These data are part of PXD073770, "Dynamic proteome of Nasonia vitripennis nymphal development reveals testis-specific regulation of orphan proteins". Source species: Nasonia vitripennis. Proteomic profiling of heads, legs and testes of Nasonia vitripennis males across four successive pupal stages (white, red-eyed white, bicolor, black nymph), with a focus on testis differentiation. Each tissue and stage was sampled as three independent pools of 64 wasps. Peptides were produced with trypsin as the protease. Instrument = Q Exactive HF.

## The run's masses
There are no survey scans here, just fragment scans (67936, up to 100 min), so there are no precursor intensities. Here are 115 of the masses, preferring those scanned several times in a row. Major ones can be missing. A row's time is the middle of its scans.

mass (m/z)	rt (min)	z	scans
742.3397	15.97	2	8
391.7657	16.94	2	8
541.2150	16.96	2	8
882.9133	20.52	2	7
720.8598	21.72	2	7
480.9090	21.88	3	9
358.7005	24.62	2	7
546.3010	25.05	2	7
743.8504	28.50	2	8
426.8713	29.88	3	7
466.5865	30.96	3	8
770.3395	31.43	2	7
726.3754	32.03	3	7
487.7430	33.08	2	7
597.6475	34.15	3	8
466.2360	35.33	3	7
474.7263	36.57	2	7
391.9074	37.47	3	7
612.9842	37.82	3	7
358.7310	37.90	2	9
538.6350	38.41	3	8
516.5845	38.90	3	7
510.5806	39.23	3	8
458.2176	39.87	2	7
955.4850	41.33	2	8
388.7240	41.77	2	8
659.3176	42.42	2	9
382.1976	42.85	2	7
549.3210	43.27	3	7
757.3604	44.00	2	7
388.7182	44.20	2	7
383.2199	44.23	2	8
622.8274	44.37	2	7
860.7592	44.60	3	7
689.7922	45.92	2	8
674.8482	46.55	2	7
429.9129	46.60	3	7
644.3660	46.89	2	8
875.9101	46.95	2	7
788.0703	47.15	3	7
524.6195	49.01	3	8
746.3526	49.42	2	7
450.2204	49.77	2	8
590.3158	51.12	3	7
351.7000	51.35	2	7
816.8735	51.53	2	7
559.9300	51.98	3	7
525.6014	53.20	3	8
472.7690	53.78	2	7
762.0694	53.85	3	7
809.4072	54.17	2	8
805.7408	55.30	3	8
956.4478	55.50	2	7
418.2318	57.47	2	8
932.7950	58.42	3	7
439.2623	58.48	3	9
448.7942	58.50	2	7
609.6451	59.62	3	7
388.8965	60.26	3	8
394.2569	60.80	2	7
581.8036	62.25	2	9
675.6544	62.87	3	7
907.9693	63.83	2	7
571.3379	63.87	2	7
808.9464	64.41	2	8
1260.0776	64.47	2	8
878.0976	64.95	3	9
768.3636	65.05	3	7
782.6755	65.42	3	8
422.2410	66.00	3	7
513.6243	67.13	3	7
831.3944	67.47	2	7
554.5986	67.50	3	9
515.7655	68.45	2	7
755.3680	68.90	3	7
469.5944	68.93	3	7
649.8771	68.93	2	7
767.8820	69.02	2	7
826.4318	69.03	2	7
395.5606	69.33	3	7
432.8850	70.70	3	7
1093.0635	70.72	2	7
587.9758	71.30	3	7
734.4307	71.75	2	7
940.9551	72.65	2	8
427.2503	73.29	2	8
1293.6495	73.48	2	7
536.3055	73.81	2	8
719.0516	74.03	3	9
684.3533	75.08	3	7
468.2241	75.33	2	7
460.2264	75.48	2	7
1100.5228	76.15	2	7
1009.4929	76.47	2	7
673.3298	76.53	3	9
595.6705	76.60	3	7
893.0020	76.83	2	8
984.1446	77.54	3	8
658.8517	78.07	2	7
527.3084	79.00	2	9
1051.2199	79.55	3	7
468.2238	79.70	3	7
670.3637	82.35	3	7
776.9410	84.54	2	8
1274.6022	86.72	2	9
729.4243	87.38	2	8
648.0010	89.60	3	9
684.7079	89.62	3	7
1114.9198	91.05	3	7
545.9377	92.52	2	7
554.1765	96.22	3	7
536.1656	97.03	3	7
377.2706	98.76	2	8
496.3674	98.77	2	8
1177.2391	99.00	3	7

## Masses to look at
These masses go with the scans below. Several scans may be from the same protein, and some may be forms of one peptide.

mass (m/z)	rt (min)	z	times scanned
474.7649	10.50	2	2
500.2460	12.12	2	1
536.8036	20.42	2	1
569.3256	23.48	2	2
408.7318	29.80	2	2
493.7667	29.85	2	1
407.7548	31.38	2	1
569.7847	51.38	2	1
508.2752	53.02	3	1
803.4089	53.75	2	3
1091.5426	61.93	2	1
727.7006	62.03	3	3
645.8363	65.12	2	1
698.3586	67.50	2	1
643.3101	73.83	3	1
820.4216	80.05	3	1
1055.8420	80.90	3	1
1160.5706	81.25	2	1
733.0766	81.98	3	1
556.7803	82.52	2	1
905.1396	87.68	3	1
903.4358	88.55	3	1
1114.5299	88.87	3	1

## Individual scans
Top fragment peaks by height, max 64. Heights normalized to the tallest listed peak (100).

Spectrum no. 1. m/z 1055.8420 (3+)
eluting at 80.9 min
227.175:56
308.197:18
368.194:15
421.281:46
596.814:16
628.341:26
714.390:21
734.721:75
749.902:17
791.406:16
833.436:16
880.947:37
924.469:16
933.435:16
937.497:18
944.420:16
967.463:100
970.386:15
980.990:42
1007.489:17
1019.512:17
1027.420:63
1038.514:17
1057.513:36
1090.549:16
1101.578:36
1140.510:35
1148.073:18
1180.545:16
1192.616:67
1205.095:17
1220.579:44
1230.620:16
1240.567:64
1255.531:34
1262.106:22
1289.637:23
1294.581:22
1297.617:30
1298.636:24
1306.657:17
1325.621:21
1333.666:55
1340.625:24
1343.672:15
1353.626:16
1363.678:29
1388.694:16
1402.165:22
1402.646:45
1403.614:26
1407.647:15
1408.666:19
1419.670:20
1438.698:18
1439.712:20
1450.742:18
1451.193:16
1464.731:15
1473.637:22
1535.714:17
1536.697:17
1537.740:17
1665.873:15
Best hit: YTPPLIPPRGEVNAADAFDIGSFDEEDTK picked at isotope +1
Match confidence: good
Fragment annotation: y8 970.386 | y9 1027.420 | y10 1140.510 | y11 1255.531 | y13 1473.637 | y23++ 1240.567 | y25++ 1353.626 | y26++ 1402.165 | y27+++ 967.463

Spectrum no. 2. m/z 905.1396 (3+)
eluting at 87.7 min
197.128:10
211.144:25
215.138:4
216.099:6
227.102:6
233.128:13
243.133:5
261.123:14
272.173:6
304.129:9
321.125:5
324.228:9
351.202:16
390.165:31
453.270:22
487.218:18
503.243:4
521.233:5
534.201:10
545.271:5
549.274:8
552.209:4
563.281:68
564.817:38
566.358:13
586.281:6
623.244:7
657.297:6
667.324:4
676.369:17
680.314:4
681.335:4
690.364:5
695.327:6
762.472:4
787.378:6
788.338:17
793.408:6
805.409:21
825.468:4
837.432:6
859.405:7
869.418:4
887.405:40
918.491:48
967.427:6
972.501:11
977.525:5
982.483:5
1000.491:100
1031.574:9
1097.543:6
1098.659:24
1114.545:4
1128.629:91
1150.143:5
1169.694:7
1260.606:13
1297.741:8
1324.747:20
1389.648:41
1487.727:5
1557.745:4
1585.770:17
Best hit: YGIADHMVLPYEPVPILEIPDFGK
Match confidence: firm
Fragment annotation: y3 351.202 | y5 563.281 | y6 676.369 | y7 805.409 | y8 918.491 | y9 1031.574 | y10 1128.629 | y10++ 564.817 | y12 1324.747 | b6 657.297 | b7 788.338 | b8 887.405 | b9 1000.491 | b10 1097.543 | b10++ 549.274 | b11 1260.606 | b12 1389.648 | b12++ 695.327 | b14 1585.770 | y5-H2O 545.271 | b9-H2O 982.483 | a9 972.501 | int. PV 197.128 | int. LP 211.144 | int. LE-CO 215.138 | int. EP 227.102 | int. PY-CO 233.128 | int. LE 243.133 | int. PY 261.123 | int. PIL 324.228 | int. PYE 390.165 | int. PILE 453.270 | int. PYEP 487.218 | int. PILEI 566.358

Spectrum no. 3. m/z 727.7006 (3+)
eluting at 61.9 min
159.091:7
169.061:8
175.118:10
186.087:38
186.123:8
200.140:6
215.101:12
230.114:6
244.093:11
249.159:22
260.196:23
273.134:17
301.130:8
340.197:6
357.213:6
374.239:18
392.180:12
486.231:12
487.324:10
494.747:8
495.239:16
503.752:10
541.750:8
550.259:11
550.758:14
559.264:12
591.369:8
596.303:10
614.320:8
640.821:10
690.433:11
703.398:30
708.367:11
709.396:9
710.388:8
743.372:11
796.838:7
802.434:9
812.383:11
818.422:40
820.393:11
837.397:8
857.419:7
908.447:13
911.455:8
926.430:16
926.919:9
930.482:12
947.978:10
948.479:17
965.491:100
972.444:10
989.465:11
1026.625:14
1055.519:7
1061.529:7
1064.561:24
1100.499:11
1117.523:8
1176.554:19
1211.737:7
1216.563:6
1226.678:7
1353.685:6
Best hit: QGKPTTFNDQVFDSEINLK
Match confidence: firm
Fragment annotation: y2 260.196 | y3 374.239 | y4 487.324 | y6 703.398 | y7 818.422 | y8 965.491 | y9 1064.561 | b2 186.087 | b9 989.465 | b9++ 495.239 | b10 1117.523 | b10++ 559.264 | y3-NH3 357.213 | b2-NH3 169.061 | b6-NH3 596.303 | b7-NH3 743.372 | b8-NH3 857.419 | b9-NH3 972.444 | b9-H2O++ 486.231 | b10-NH3 1100.499 | b10-H2O++ 550.259 | b10-NH3++ 550.758 | int. GK 186.123 | int. DQ 244.093

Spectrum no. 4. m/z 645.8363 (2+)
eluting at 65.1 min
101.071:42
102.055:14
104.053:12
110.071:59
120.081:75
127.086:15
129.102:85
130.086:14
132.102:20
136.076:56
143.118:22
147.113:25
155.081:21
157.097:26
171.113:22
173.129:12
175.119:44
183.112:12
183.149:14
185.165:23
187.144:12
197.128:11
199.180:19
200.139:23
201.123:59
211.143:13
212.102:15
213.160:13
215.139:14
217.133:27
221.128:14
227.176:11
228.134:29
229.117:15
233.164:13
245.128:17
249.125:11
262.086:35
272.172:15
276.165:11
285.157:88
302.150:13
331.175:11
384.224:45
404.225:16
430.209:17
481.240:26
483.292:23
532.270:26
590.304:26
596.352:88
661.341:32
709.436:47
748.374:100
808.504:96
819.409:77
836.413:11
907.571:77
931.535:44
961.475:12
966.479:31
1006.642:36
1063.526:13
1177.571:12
Best hit: LGGPFASAWQTR
Match confidence: firm
Fragment annotation: y1 175.119 | y2 276.165 | y3 404.225 | y4 590.304 | y5 661.341 | y6 748.374 | y7 819.409 | y8 966.479 | y9 1063.526 | y9++ 532.270 | y11 1177.571 | b2 171.113 | b3 228.134 | a2 143.118 | a3 200.139 | int. GGP 212.102 | int. GPF 302.150 | imm Q 101.071 | imm F 120.081
Probable second peptide in the scan: GVQVVVIPAGVPR, charge 2, m/z 645.90; its peaks: b2 157.097 | y2 272.172 | b3 285.157 | b4 384.224 | b5 483.292 | y6 596.352 | y7 709.436 | y8 808.504 | y9 907.571 | y10 1006.642

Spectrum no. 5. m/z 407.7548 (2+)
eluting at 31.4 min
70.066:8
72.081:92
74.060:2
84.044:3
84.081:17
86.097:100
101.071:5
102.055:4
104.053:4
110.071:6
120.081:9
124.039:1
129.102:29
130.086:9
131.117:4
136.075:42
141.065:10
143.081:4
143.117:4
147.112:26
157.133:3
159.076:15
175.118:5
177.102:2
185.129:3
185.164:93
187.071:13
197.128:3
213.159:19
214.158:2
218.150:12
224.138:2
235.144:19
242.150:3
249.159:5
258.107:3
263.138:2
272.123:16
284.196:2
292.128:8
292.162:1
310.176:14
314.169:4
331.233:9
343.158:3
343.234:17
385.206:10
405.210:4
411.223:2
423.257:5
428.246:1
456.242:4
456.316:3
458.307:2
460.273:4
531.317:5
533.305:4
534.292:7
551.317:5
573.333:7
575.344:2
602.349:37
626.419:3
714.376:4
Best hit: VIAAELAK
Match confidence: firm
Fragment annotation: y1 147.112 | y2 218.150 | y3 331.233 | y4 460.273 | y5 531.317 | y6 602.349 | b2 213.159 | b3 284.196 | y1-H2O 129.102 | y1-NH3 130.086 | a2 185.164 | int. AA 143.081 | int. IA-CO 157.133 | int. IA 185.129 | int. AAE 272.123 | int. AEL 314.169 | int. IAAE 385.206 | imm V 72.081 | imm E-H2O 84.044 | imm K-NH3 84.081 | imm L/I 86.097 | imm E 102.055

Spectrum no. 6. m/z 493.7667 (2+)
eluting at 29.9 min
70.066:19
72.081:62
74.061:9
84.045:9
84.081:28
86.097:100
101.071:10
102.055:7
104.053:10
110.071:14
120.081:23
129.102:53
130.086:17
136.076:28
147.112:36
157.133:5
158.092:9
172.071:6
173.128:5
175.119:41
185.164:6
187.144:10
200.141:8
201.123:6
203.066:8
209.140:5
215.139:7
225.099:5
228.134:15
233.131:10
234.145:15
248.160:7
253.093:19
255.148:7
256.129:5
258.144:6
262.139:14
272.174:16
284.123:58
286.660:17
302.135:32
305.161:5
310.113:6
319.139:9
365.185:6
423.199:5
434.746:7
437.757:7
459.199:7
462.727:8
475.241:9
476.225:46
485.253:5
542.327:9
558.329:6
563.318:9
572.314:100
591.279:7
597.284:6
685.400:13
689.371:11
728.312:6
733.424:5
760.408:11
Best hit: DSVIPATQR
Match confidence: good
Fragment annotation: y1 175.119 | y5 572.314 | y5++ 286.660 | y6 685.400 | b2 203.066 | b3 302.135 | y1-NH3 158.092 | b3-H2O 284.123 | p-NH3++ 485.253 | imm P 70.066 | imm V 72.081 | imm T 74.061 | imm Q-NH3 84.045 | imm L/I 86.097 | imm Q 101.071

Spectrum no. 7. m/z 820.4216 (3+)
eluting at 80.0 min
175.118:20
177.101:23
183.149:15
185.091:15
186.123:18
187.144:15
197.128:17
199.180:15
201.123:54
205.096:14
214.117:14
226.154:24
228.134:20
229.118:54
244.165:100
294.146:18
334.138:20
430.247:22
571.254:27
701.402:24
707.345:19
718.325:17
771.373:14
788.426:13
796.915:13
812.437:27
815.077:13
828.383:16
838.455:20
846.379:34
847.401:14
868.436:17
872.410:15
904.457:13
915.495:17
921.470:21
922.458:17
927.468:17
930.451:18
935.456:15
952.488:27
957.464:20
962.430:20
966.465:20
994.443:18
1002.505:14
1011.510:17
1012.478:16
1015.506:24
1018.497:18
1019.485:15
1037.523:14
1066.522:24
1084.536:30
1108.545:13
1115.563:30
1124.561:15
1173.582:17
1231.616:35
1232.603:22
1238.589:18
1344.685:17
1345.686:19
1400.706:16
Best hit: DLVQNHLTYFIYNHTAVWPK
Match confidence: firm
Fragment annotation: y2 244.165 | y3 430.247 | y6 701.402 | y7 838.455 | y8 952.488 | y9 1115.563 | y16++ 1002.505 | y17++ 1066.522 | b2 229.118 | b6 707.345 | b8 921.470 | b9 1084.536 | b10 1231.616 | b11 1344.685 | b15++ 930.451 | b17++ 1015.506 | b18++ 1108.545 | y2-H2O 226.154 | y8-NH3 935.456 | y14-NH3++ 868.436 | b8-NH3 904.457 | b16-NH3++ 957.464 | a2 201.123 | int. VQ 228.134 | b11 13C 1345.686

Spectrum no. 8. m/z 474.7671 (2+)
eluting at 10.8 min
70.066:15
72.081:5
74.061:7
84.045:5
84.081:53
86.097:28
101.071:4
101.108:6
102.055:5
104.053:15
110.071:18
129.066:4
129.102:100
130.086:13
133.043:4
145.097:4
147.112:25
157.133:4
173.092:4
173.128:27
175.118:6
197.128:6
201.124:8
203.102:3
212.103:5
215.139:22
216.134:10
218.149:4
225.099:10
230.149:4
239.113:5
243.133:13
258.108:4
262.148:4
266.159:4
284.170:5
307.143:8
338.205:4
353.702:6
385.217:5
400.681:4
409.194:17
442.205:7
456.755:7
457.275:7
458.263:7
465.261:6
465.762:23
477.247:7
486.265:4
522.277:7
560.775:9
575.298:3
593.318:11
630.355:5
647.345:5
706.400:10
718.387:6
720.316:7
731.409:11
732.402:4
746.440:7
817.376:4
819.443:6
Best hit: ELLAHTHK
Match confidence: firm
Fragment annotation: y1 147.112 | y2 284.170 | y3 385.217 | y4 522.277 | y5 593.318 | y6 706.400 | y6++ 353.702 | b2 243.133 | y1-H2O 129.102 | y1-NH3 130.086 | y2-H2O 266.159 | y5-H2O 575.298 | b3-H2O 338.205 | b6-H2O 647.345 | a1 102.055 | a2 215.139 | p-H2O++ 465.762 | imm T 74.061 | imm E-H2O 84.045 | imm K-NH3 84.081 | imm L/I 86.097 | imm K 101.108 | imm H 110.071

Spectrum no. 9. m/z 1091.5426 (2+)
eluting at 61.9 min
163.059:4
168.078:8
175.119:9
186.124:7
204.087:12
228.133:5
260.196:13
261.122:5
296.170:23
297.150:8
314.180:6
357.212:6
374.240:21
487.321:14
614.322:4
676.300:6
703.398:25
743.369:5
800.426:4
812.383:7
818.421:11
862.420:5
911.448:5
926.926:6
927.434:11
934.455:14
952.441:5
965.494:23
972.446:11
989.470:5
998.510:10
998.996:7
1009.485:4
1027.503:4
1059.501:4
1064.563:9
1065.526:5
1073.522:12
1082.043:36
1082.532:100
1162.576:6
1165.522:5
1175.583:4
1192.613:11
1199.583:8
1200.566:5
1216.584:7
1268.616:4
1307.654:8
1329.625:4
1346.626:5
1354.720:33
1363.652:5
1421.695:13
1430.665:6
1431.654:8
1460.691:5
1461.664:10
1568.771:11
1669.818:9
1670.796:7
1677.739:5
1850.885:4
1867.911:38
Best hit: QGKPTTFNDQVFDSEINLK picked at isotope +1
Match confidence: firm
Fragment annotation: y2 260.196 | y3 374.240 | y4 487.321 | y6 703.398 | y7 818.421 | y8 965.494 | y9 1064.563 | y10 1192.613 | y11 1307.654 | y12 1421.695 | y13 1568.771 | y14 1669.818 | y16 1867.911 | y16++ 934.455 | y17++ 998.510 | b3 314.180 | b9 989.470 | b11 1216.584 | b12 1363.652 | y3-NH3 357.212 | y7-H2O 800.426 | y10-NH3 1175.583 | y16-NH3 1850.885 | b2-H2O 168.078 | b3-H2O 296.170 | b3-NH3 297.150 | b7-NH3 743.369 | b9-NH3 972.446 | b11-NH3 1199.583 | b12-NH3 1346.626 | b13-H2O 1460.691 | b13-NH3 1461.664 | b15-NH3 1677.739 | b17-H2O++ 952.441 | b18-NH3++ 1009.485 | p-H2O++ 1082.043 | p-NH3++ 1082.532 | int. GK 186.124 | int. QV 228.133

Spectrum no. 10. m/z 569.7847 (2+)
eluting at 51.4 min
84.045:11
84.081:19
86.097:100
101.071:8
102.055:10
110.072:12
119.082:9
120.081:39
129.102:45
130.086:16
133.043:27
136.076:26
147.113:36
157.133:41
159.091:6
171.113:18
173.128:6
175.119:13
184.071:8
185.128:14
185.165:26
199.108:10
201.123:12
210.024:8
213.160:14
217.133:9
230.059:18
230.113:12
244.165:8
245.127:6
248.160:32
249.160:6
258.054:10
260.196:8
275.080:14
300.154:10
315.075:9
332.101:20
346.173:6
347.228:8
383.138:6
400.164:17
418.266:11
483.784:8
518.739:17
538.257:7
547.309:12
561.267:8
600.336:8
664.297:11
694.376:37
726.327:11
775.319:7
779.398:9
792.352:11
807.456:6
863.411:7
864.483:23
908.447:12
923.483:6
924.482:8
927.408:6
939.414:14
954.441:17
Best hit: C[+57.0215]NGLFEASIK
Match confidence: firm
Fragment annotation: y1 147.113 | y2 260.196 | y3 347.228 | y4 418.266 | y5 547.309 | y6 694.376 | y7 807.456 | y8 864.483 | b2 275.080 | b3 332.101 | y1-H2O 129.102 | y1-NH3 130.086 | b2-NH3 258.054 | b3-NH3 315.075 | a1 133.043 | p-NH3++ 561.267 | imm E-H2O 84.045 | imm K-NH3 84.081 | imm L/I 86.097 | imm E 102.055 | imm F 120.081
Probable second peptide in the scan: TPFQWDDTK, charge 2, m/z 569.26; its peaks: b2 199.108 | y2 248.160 | b3 346.173 | y5 664.297 | y6 792.352 | y7 939.414

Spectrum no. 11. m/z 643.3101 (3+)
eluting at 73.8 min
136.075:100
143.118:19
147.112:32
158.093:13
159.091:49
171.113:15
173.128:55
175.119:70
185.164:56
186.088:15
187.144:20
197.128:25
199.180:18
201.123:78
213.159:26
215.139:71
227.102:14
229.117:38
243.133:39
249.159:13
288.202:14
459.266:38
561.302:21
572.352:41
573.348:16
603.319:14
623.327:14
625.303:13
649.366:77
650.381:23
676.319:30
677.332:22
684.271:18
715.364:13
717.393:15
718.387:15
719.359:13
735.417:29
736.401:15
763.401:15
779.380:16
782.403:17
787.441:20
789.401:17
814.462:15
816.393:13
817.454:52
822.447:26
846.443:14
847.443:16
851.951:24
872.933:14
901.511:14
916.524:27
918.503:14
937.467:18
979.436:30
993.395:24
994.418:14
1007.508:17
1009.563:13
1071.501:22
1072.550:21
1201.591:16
Best hit: KGSFSDLEDWNPTLYR
Match confidence: good
Fragment annotation: y1 175.119 | y5 649.366 | y6 763.401 | b9 979.436 | y1-NH3 158.093 | imm Y 136.075 | imm W 159.091

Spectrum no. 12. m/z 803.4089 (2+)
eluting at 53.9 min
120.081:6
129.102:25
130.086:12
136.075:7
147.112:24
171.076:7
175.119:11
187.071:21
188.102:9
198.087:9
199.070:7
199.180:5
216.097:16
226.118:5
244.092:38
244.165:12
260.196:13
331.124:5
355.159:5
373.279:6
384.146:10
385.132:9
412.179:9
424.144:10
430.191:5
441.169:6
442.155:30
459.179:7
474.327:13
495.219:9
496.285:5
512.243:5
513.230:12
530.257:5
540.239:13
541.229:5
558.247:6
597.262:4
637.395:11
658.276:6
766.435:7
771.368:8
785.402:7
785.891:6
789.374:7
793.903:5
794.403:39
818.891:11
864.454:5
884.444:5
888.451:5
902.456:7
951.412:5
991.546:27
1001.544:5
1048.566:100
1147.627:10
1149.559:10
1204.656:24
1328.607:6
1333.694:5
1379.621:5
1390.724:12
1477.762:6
Best hit: QSGEGVGPQEYTLIK
Match confidence: firm
Fragment annotation: y1 147.112 | y2 260.196 | y3 373.279 | y4 474.327 | y5 637.395 | y6 766.435 | y8 991.546 | y9 1048.566 | y10 1147.627 | y11 1204.656 | y12 1333.694 | y13 1390.724 | y14 1477.762 | b2 216.097 | b5 459.179 | b6 558.247 | y1-H2O 129.102 | y1-NH3 130.086 | b2-H2O 198.087 | b2-NH3 199.070 | b4-H2O 384.146 | b4-NH3 385.132 | b5-H2O 441.169 | b5-NH3 442.155 | b6-H2O 540.239 | b6-NH3 541.229 | b7-H2O 597.262 | b10-H2O 951.412 | b13-H2O 1328.607 | a2 188.102 | a6 530.257 | p-H2O++ 794.403 | int. GE 187.071 | int. PQ 226.118 | int. GEG 244.092 | int. SGEG 331.124 | int. PQE 355.159 | int. GPQE 412.179 | imm Y 136.075

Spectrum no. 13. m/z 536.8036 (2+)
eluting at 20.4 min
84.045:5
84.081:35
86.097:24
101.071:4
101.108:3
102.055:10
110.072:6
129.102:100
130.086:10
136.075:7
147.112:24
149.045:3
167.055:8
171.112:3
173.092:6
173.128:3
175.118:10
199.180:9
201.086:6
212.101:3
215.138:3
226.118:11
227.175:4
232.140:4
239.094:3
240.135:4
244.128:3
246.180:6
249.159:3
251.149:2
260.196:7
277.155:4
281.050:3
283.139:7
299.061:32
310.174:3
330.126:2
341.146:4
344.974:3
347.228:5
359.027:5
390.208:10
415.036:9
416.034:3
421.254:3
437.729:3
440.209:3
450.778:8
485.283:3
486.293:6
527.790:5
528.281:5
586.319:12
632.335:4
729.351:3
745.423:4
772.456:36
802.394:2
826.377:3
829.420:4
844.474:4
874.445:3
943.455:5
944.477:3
Best hit: GDKPNTLSIK
Match confidence: firm
Fragment annotation: y1 147.112 | y2 260.196 | y3 347.228 | y7 772.456 | y8++ 450.778 | y1-H2O 129.102 | y1-NH3 130.086 | b3-H2O 283.139 | imm K-NH3 84.081 | imm L/I 86.097 | imm K 101.108

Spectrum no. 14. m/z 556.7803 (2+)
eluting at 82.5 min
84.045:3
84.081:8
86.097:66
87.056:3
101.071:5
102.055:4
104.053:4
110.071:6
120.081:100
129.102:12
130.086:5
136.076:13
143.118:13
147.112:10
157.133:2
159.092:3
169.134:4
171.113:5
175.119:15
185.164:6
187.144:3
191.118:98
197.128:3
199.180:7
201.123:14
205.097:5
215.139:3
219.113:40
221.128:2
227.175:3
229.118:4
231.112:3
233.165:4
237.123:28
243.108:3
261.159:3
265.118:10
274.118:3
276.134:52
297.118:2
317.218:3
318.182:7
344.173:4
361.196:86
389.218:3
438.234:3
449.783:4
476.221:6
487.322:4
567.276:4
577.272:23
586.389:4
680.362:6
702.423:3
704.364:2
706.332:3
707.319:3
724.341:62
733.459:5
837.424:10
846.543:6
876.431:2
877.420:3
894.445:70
Best hit: AFGLFTDWR
Match confidence: firm
Fragment annotation: y1 175.119 | y2 361.196 | y3 476.221 | y4 577.272 | y5 724.341 | y6 837.424 | y7 894.445 | b2 219.113 | b3 276.134 | b4 389.218 | y2-NH3 344.173 | y5-H2O 706.332 | y5-NH3 707.319 | y7-H2O 876.431 | y7-NH3 877.420 | a2 191.118 | int. GL-CO 143.118 | int. GL 171.113 | int. FG 205.097 | int. LF-CO 233.165 | int. LF 261.159 | int. FGL 318.182 | imm L/I 86.097 | imm F 120.081 | imm W 159.092

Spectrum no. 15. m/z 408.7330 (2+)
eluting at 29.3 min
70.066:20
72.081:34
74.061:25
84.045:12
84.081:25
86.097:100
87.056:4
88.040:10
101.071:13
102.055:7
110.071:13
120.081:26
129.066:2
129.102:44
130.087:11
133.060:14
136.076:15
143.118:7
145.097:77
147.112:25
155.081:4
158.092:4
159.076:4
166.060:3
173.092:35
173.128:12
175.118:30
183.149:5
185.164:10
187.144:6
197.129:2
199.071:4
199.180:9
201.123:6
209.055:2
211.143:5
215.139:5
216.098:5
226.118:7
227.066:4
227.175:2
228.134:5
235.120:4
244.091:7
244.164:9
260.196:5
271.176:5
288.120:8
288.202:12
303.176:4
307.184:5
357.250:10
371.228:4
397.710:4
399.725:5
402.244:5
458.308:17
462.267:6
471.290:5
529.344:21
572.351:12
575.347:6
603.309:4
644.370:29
Best hit: TADAGILR
Match confidence: firm
Fragment annotation: y1 175.118 | y2 288.202 | y4 458.308 | y5 529.344 | y6 644.370 | b2 173.092 | b3 288.120 | y1-NH3 158.092 | y2-NH3 271.176 | b2-H2O 155.081 | a1 74.061 | a2 145.097 | p-H2O++ 399.725 | int. AG-CO 101.071 | int. AG 129.066 | int. IL-CO 199.180 | int. IL 227.175 | int. DAG 244.091 | imm L/I 86.097 | imm D 88.040

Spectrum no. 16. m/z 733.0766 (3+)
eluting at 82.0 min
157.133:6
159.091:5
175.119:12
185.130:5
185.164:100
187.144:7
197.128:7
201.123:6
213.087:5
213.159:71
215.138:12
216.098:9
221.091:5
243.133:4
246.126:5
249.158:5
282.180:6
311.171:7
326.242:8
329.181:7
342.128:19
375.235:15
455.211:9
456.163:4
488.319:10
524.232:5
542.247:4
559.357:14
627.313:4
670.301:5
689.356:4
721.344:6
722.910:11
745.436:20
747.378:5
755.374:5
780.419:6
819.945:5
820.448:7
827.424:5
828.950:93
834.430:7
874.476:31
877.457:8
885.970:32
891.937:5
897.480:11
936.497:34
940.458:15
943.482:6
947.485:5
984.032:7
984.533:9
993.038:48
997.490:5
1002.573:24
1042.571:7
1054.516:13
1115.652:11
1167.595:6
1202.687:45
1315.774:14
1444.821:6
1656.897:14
Best hit: IVLTNPDEISLKEWAISLR
Match confidence: firm
Fragment annotation: y1 175.119 | y3 375.235 | y4 488.319 | y5 559.357 | y6 745.436 | y7 874.476 | y8 1002.573 | y9 1115.652 | y10 1202.687 | y11 1315.774 | y12 1444.821 | y12++ 722.910 | y13++ 780.419 | y14 1656.897 | y14++ 828.950 | y15++ 885.970 | y16++ 936.497 | y17++ 993.038 | y18++ 1042.571 | b2 213.159 | b3 326.242 | b14++ 819.945 | y15-NH3++ 877.457 | y17-H2O++ 984.032 | y17-NH3++ 984.533 | a2 185.164 | int. AI-CO 157.133 | int. AI 185.130 | int. LT-CO 187.144 | int. LT-H2O 197.128 | int. IS 201.123 | int. PD 213.087 | int. LT 215.138 | int. TN 216.098 | int. EI 243.133 | int. LTN-H2O 311.171 | int. LTN 329.181 | int. PDE 342.128 | int. PDEI 455.211 | int. PDEIS 542.247 | imm W 159.091 | b14++ 13C 820.448

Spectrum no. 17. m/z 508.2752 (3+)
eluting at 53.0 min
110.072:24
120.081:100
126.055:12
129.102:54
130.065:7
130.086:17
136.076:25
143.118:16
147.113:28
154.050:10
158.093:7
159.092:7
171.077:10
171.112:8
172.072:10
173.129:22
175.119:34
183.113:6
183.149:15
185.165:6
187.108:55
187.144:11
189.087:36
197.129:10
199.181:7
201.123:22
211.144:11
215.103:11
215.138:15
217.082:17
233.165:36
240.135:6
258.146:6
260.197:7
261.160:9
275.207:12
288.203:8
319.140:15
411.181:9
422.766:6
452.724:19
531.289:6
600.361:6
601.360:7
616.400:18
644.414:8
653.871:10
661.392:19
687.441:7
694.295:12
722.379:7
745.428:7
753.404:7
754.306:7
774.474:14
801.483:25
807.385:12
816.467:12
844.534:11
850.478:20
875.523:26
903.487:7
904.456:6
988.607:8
Best hit: SEGNFLTLSEAVKK
Match confidence: firm
Fragment annotation: y1 147.113 | y2 275.207 | y6 661.392 | y7 774.474 | y8 875.523 | y9 988.607 | y12++ 653.871 | b2 217.082 | y1-H2O 129.102 | y1-NH3 130.086 | a2 189.087 | int. GNF 319.140 | imm F 120.081

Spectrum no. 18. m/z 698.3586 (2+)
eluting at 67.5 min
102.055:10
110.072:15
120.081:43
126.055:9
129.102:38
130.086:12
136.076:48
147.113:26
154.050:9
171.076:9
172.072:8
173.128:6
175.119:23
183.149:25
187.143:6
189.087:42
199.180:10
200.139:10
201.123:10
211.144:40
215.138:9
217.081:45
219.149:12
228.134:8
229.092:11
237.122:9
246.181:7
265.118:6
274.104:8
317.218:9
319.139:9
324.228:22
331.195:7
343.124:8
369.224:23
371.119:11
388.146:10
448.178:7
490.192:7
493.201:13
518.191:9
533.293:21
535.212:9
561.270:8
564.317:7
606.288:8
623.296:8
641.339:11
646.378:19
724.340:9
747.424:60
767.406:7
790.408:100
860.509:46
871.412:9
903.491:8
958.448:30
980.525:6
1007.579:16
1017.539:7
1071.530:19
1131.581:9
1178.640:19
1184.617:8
Best hit: SEGNFLTLSEAVK picked at isotope +1
Match confidence: firm
Fragment annotation: y1 147.113 | y2 246.181 | y3 317.218 | y5 533.293 | y6 646.378 | y7 747.424 | y8 860.509 | y9 1007.579 | y11 1178.640 | b2 217.081 | b3 274.104 | b4 388.146 | b5 535.212 | y1-H2O 129.102 | y1-NH3 130.086 | b4-NH3 371.119 | b5-NH3 518.191 | a2 189.087 | int. GNF 319.139 | imm E 102.055 | imm F 120.081

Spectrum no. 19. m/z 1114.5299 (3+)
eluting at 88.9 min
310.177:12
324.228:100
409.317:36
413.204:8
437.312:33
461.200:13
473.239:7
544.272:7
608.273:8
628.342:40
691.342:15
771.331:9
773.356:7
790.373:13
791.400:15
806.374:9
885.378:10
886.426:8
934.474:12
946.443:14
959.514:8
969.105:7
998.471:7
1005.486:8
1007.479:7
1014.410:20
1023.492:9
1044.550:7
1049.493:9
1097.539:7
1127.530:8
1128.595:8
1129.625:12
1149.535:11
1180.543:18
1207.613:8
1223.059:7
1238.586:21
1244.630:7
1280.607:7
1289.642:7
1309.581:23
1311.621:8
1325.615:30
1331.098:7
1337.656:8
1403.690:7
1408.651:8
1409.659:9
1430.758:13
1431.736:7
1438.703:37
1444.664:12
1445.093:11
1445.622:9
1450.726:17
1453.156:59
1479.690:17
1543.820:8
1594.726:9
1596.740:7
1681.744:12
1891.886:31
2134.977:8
Best hit: IPLIPFTDFYNEPLSDAVEMDKDFAYYK
Match confidence: good
Fragment annotation: y2 310.177 | y3 473.239 | y4 544.272 | y5 691.342 | y6 806.374 | y7 934.474 | y8 1049.493 | y9 1180.543 | y10 1309.581 | y11 1408.651 | y12 1479.690 | y13 1594.726 | y14 1681.744 | y16 1891.886 | y16++ 946.443 | y18 2134.977 | y19++ 1149.535 | y20++ 1223.059 | y22++ 1331.098 | y24++ 1453.156 | b3 324.228 | b4 437.312 | b12 1450.726 | y24-NH3++ 1444.664 | a4 409.317 | int. PLSD 413.204 | int. PFTDF 608.273 | y11 13C 1409.659

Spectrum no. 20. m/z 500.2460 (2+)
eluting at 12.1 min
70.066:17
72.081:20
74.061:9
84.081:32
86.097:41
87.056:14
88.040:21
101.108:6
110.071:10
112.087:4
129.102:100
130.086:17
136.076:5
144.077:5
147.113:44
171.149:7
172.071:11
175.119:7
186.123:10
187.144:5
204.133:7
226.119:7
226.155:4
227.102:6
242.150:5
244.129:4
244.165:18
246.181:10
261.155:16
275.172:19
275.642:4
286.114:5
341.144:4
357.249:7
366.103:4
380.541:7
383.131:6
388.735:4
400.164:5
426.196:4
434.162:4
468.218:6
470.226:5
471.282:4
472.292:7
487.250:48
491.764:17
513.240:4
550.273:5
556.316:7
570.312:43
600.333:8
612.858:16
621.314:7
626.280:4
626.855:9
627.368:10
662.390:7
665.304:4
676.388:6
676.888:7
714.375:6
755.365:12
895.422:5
Best hit: NGNNLPENK
Match confidence: firm
Fragment annotation: y1 147.113 | y2 261.155 | y4 487.250 | y4++ 244.129 | y5 600.333 | y6 714.375 | b2 172.071 | b3 286.114 | b5 513.240 | y1-H2O 129.102 | y1-NH3 130.086 | y4-NH3 470.226 | b4-NH3 383.131 | a1 87.056 | a2 144.077 | int. PEN 341.144 | imm P 70.066 | imm K-NH3 84.081 | imm L/I 86.097 | imm K 101.108

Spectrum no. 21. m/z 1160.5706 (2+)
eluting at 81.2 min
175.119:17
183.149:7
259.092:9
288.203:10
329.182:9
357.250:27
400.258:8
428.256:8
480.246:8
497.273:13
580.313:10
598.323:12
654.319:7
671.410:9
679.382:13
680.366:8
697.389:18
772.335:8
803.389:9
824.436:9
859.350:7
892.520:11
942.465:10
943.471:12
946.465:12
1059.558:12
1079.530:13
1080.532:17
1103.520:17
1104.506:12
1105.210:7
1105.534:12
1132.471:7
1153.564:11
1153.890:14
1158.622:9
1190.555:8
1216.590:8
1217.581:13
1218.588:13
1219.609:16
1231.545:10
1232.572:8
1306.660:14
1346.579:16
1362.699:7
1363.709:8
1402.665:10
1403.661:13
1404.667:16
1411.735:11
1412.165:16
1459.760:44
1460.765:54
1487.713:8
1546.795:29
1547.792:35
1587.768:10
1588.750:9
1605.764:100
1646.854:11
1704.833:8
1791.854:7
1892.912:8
Best hit: GTGIVTSVPSDSPDDYAALVDLK
Match confidence: good
Fragment annotation: y8 892.520 | y11 1219.609 | y12 1306.660 | y15 1605.764 | y15++ 803.389 | y16 1704.833 | y17 1791.854 | y18 1892.912 | b4 329.182 | b5 428.256 | y10-NH3 1105.534 | y13-H2O 1403.661 | y13-NH3 1404.667 | y15-H2O 1587.768 | y15-NH3 1588.750 | b7-H2O 598.323 | b8-H2O 697.389 | a5 400.258

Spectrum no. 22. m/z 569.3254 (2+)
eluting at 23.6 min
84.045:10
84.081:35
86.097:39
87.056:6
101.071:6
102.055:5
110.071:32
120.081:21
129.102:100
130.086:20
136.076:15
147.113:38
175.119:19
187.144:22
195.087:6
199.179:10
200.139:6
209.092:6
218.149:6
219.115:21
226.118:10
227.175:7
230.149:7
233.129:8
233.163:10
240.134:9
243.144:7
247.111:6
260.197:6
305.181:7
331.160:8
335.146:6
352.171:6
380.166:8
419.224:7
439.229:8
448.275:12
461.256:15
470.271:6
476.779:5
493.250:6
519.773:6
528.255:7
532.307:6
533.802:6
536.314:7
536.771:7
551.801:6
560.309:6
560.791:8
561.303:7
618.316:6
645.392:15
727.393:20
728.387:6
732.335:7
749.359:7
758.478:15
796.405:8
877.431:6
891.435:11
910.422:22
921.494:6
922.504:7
Best hit: ANGHLLLNSAK
Match confidence: good
Fragment annotation: y1 147.113 | y2 218.149 | y3 305.181 | y4 419.224 | y5 532.307 | y6 645.392 | y7 758.478 | y8++ 448.275 | y9++ 476.779 | y10++ 533.802 | b4 380.166 | b5 493.250 | y1-H2O 129.102 | y1-NH3 130.086 | y2-H2O 200.139 | a4 352.171 | imm K-NH3 84.081 | imm L/I 86.097 | imm N 87.056 | imm H 110.071

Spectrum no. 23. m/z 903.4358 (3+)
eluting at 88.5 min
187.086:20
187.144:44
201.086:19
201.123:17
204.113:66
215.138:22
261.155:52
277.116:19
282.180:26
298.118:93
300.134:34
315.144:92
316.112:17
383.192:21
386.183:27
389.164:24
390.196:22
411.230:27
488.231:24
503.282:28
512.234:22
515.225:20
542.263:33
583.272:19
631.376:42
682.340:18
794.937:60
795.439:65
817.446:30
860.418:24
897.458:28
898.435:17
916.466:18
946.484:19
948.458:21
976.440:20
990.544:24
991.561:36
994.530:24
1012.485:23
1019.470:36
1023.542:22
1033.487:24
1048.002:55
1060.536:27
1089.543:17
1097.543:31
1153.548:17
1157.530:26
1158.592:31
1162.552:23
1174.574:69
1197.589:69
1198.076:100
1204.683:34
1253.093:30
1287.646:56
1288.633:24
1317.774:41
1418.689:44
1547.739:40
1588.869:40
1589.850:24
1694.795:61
Best hit: WQAEVAETVFEMINNEADKLENK
Match confidence: firm
Fragment annotation: y2 261.155 | y3 390.196 | y4 503.282 | y5 631.376 | y7 817.446 | y8 946.484 | y9 1060.536 | y10 1174.574 | y11 1287.646 | y12 1418.689 | y13 1547.739 | y14 1694.795 | y15++ 897.458 | y17++ 1012.485 | y18++ 1048.002 | y19++ 1097.543 | y21++ 1197.589 | b2 315.144 | b3 386.183 | b4 515.225 | y3-NH3++ 187.086 | y10-NH3 1157.530 | y20-NH3++ 1153.548 | y22-NH3++ 1253.093 | b2-NH3 298.118 | int. AE 201.086 | int. TV 201.123 | int. FE 277.116 | int. EAD 316.112

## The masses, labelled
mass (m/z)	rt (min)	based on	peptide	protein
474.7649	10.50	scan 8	ELLAHTHK	G protein-coupled receptor kinase (A0A7M7G5B9)
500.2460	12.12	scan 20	NGNNLPENK	leucine--tRNA ligase (A0A7M7Q8K4)
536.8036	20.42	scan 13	GDKPNTLSIK	leucine--tRNA ligase (A0A7M7Q8K4)
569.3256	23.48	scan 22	ANGHLLLNSAK	leucine--tRNA ligase (A0A7M7Q8K4)
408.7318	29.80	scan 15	TADAGILR	leucine--tRNA ligase (A0A7M7Q8K4)
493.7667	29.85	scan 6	DSVIPATQR	G protein-coupled receptor kinase (A0A7M7G5B9)
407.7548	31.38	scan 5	VIAAELAK	leucine--tRNA ligase (A0A7M7Q8K4)
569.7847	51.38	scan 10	C[+57.0215]NGLFEASIK	leucine--tRNA ligase (A0A7M7Q8K4)
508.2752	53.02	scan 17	SEGNFLTLSEAVKK	leucine--tRNA ligase (A0A7M7Q8K4)
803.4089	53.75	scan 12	QSGEGVGPQEYTLIK	leucine--tRNA ligase (A0A7M7Q8K4)
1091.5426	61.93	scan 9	QGKPTTFNDQVFDSEINLK picked at isotope +1	leucine--tRNA ligase (A0A7M7Q8K4)
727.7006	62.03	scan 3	QGKPTTFNDQVFDSEINLK	leucine--tRNA ligase (A0A7M7Q8K4)
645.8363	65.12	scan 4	LGGPFASAWQTR	G protein-coupled receptor kinase (A0A7M7G5B9)
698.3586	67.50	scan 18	SEGNFLTLSEAVK picked at isotope +1	leucine--tRNA ligase (A0A7M7Q8K4)
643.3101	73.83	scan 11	KGSFSDLEDWNPTLYR	Ubiquitin-protein ligase E3A (A0A7M7H7B4)
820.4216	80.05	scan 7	DLVQNHLTYFIYNHTAVWPK	leucine--tRNA ligase (A0A7M7Q8K4)
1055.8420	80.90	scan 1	YTPPLIPPRGEVNAADAFDIGSFDEEDTK picked at isotope +1	G protein-coupled receptor kinase (A0A7M7G5B9)
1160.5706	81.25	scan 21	GTGIVTSVPSDSPDDYAALVDLK	leucine--tRNA ligase (A0A7M7Q8K4)
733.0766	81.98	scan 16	IVLTNPDEISLKEWAISLR	G protein-coupled receptor kinase (A0A7M7G5B9)
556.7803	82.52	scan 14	AFGLFTDWR	leucine--tRNA ligase (A0A7M7Q8K4)
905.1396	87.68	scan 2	YGIADHMVLPYEPVPILEIPDFGK	leucine--tRNA ligase (A0A7M7Q8K4)
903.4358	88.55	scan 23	WQAEVAETVFEMINNEADKLENK	G protein-coupled receptor kinase (A0A7M7G5B9)
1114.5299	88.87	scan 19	IPLIPFTDFYNEPLSDAVEMDKDFAYYK	Ubiquitin-protein ligase E3A (A0A7M7H7B4)

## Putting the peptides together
- Scans 1, 4, 6, 8, 16 and 23: 6 peptides of G protein-coupled receptor kinase (100121113, A0A7M7G5B9). These scans cover residues 116-123, 467-495, 518-540, 566-577, 629-647 and 673-681 of its 686 residues.
- Scans 2, 3, 5, 7, 9, 10, 12, 13, 14, 15, 17, 18, 20, 21 and 22: 14 peptides of leucine--tRNA ligase (A0A7M7Q8K4). These scans cover residues 195-203, 255-269, 387-409, 418-441, 619-628, 681-700, 711-721, 725-738, 764-771, 792-810, 971-987 and 1086-1095 of its 1184 residues.
- Scans 11 and 19: 2 peptides of Ubiquitin-protein ligase E3A (A0A7M7H7B4). These scans cover residues 428-455 and 631-646 of its 862 residues.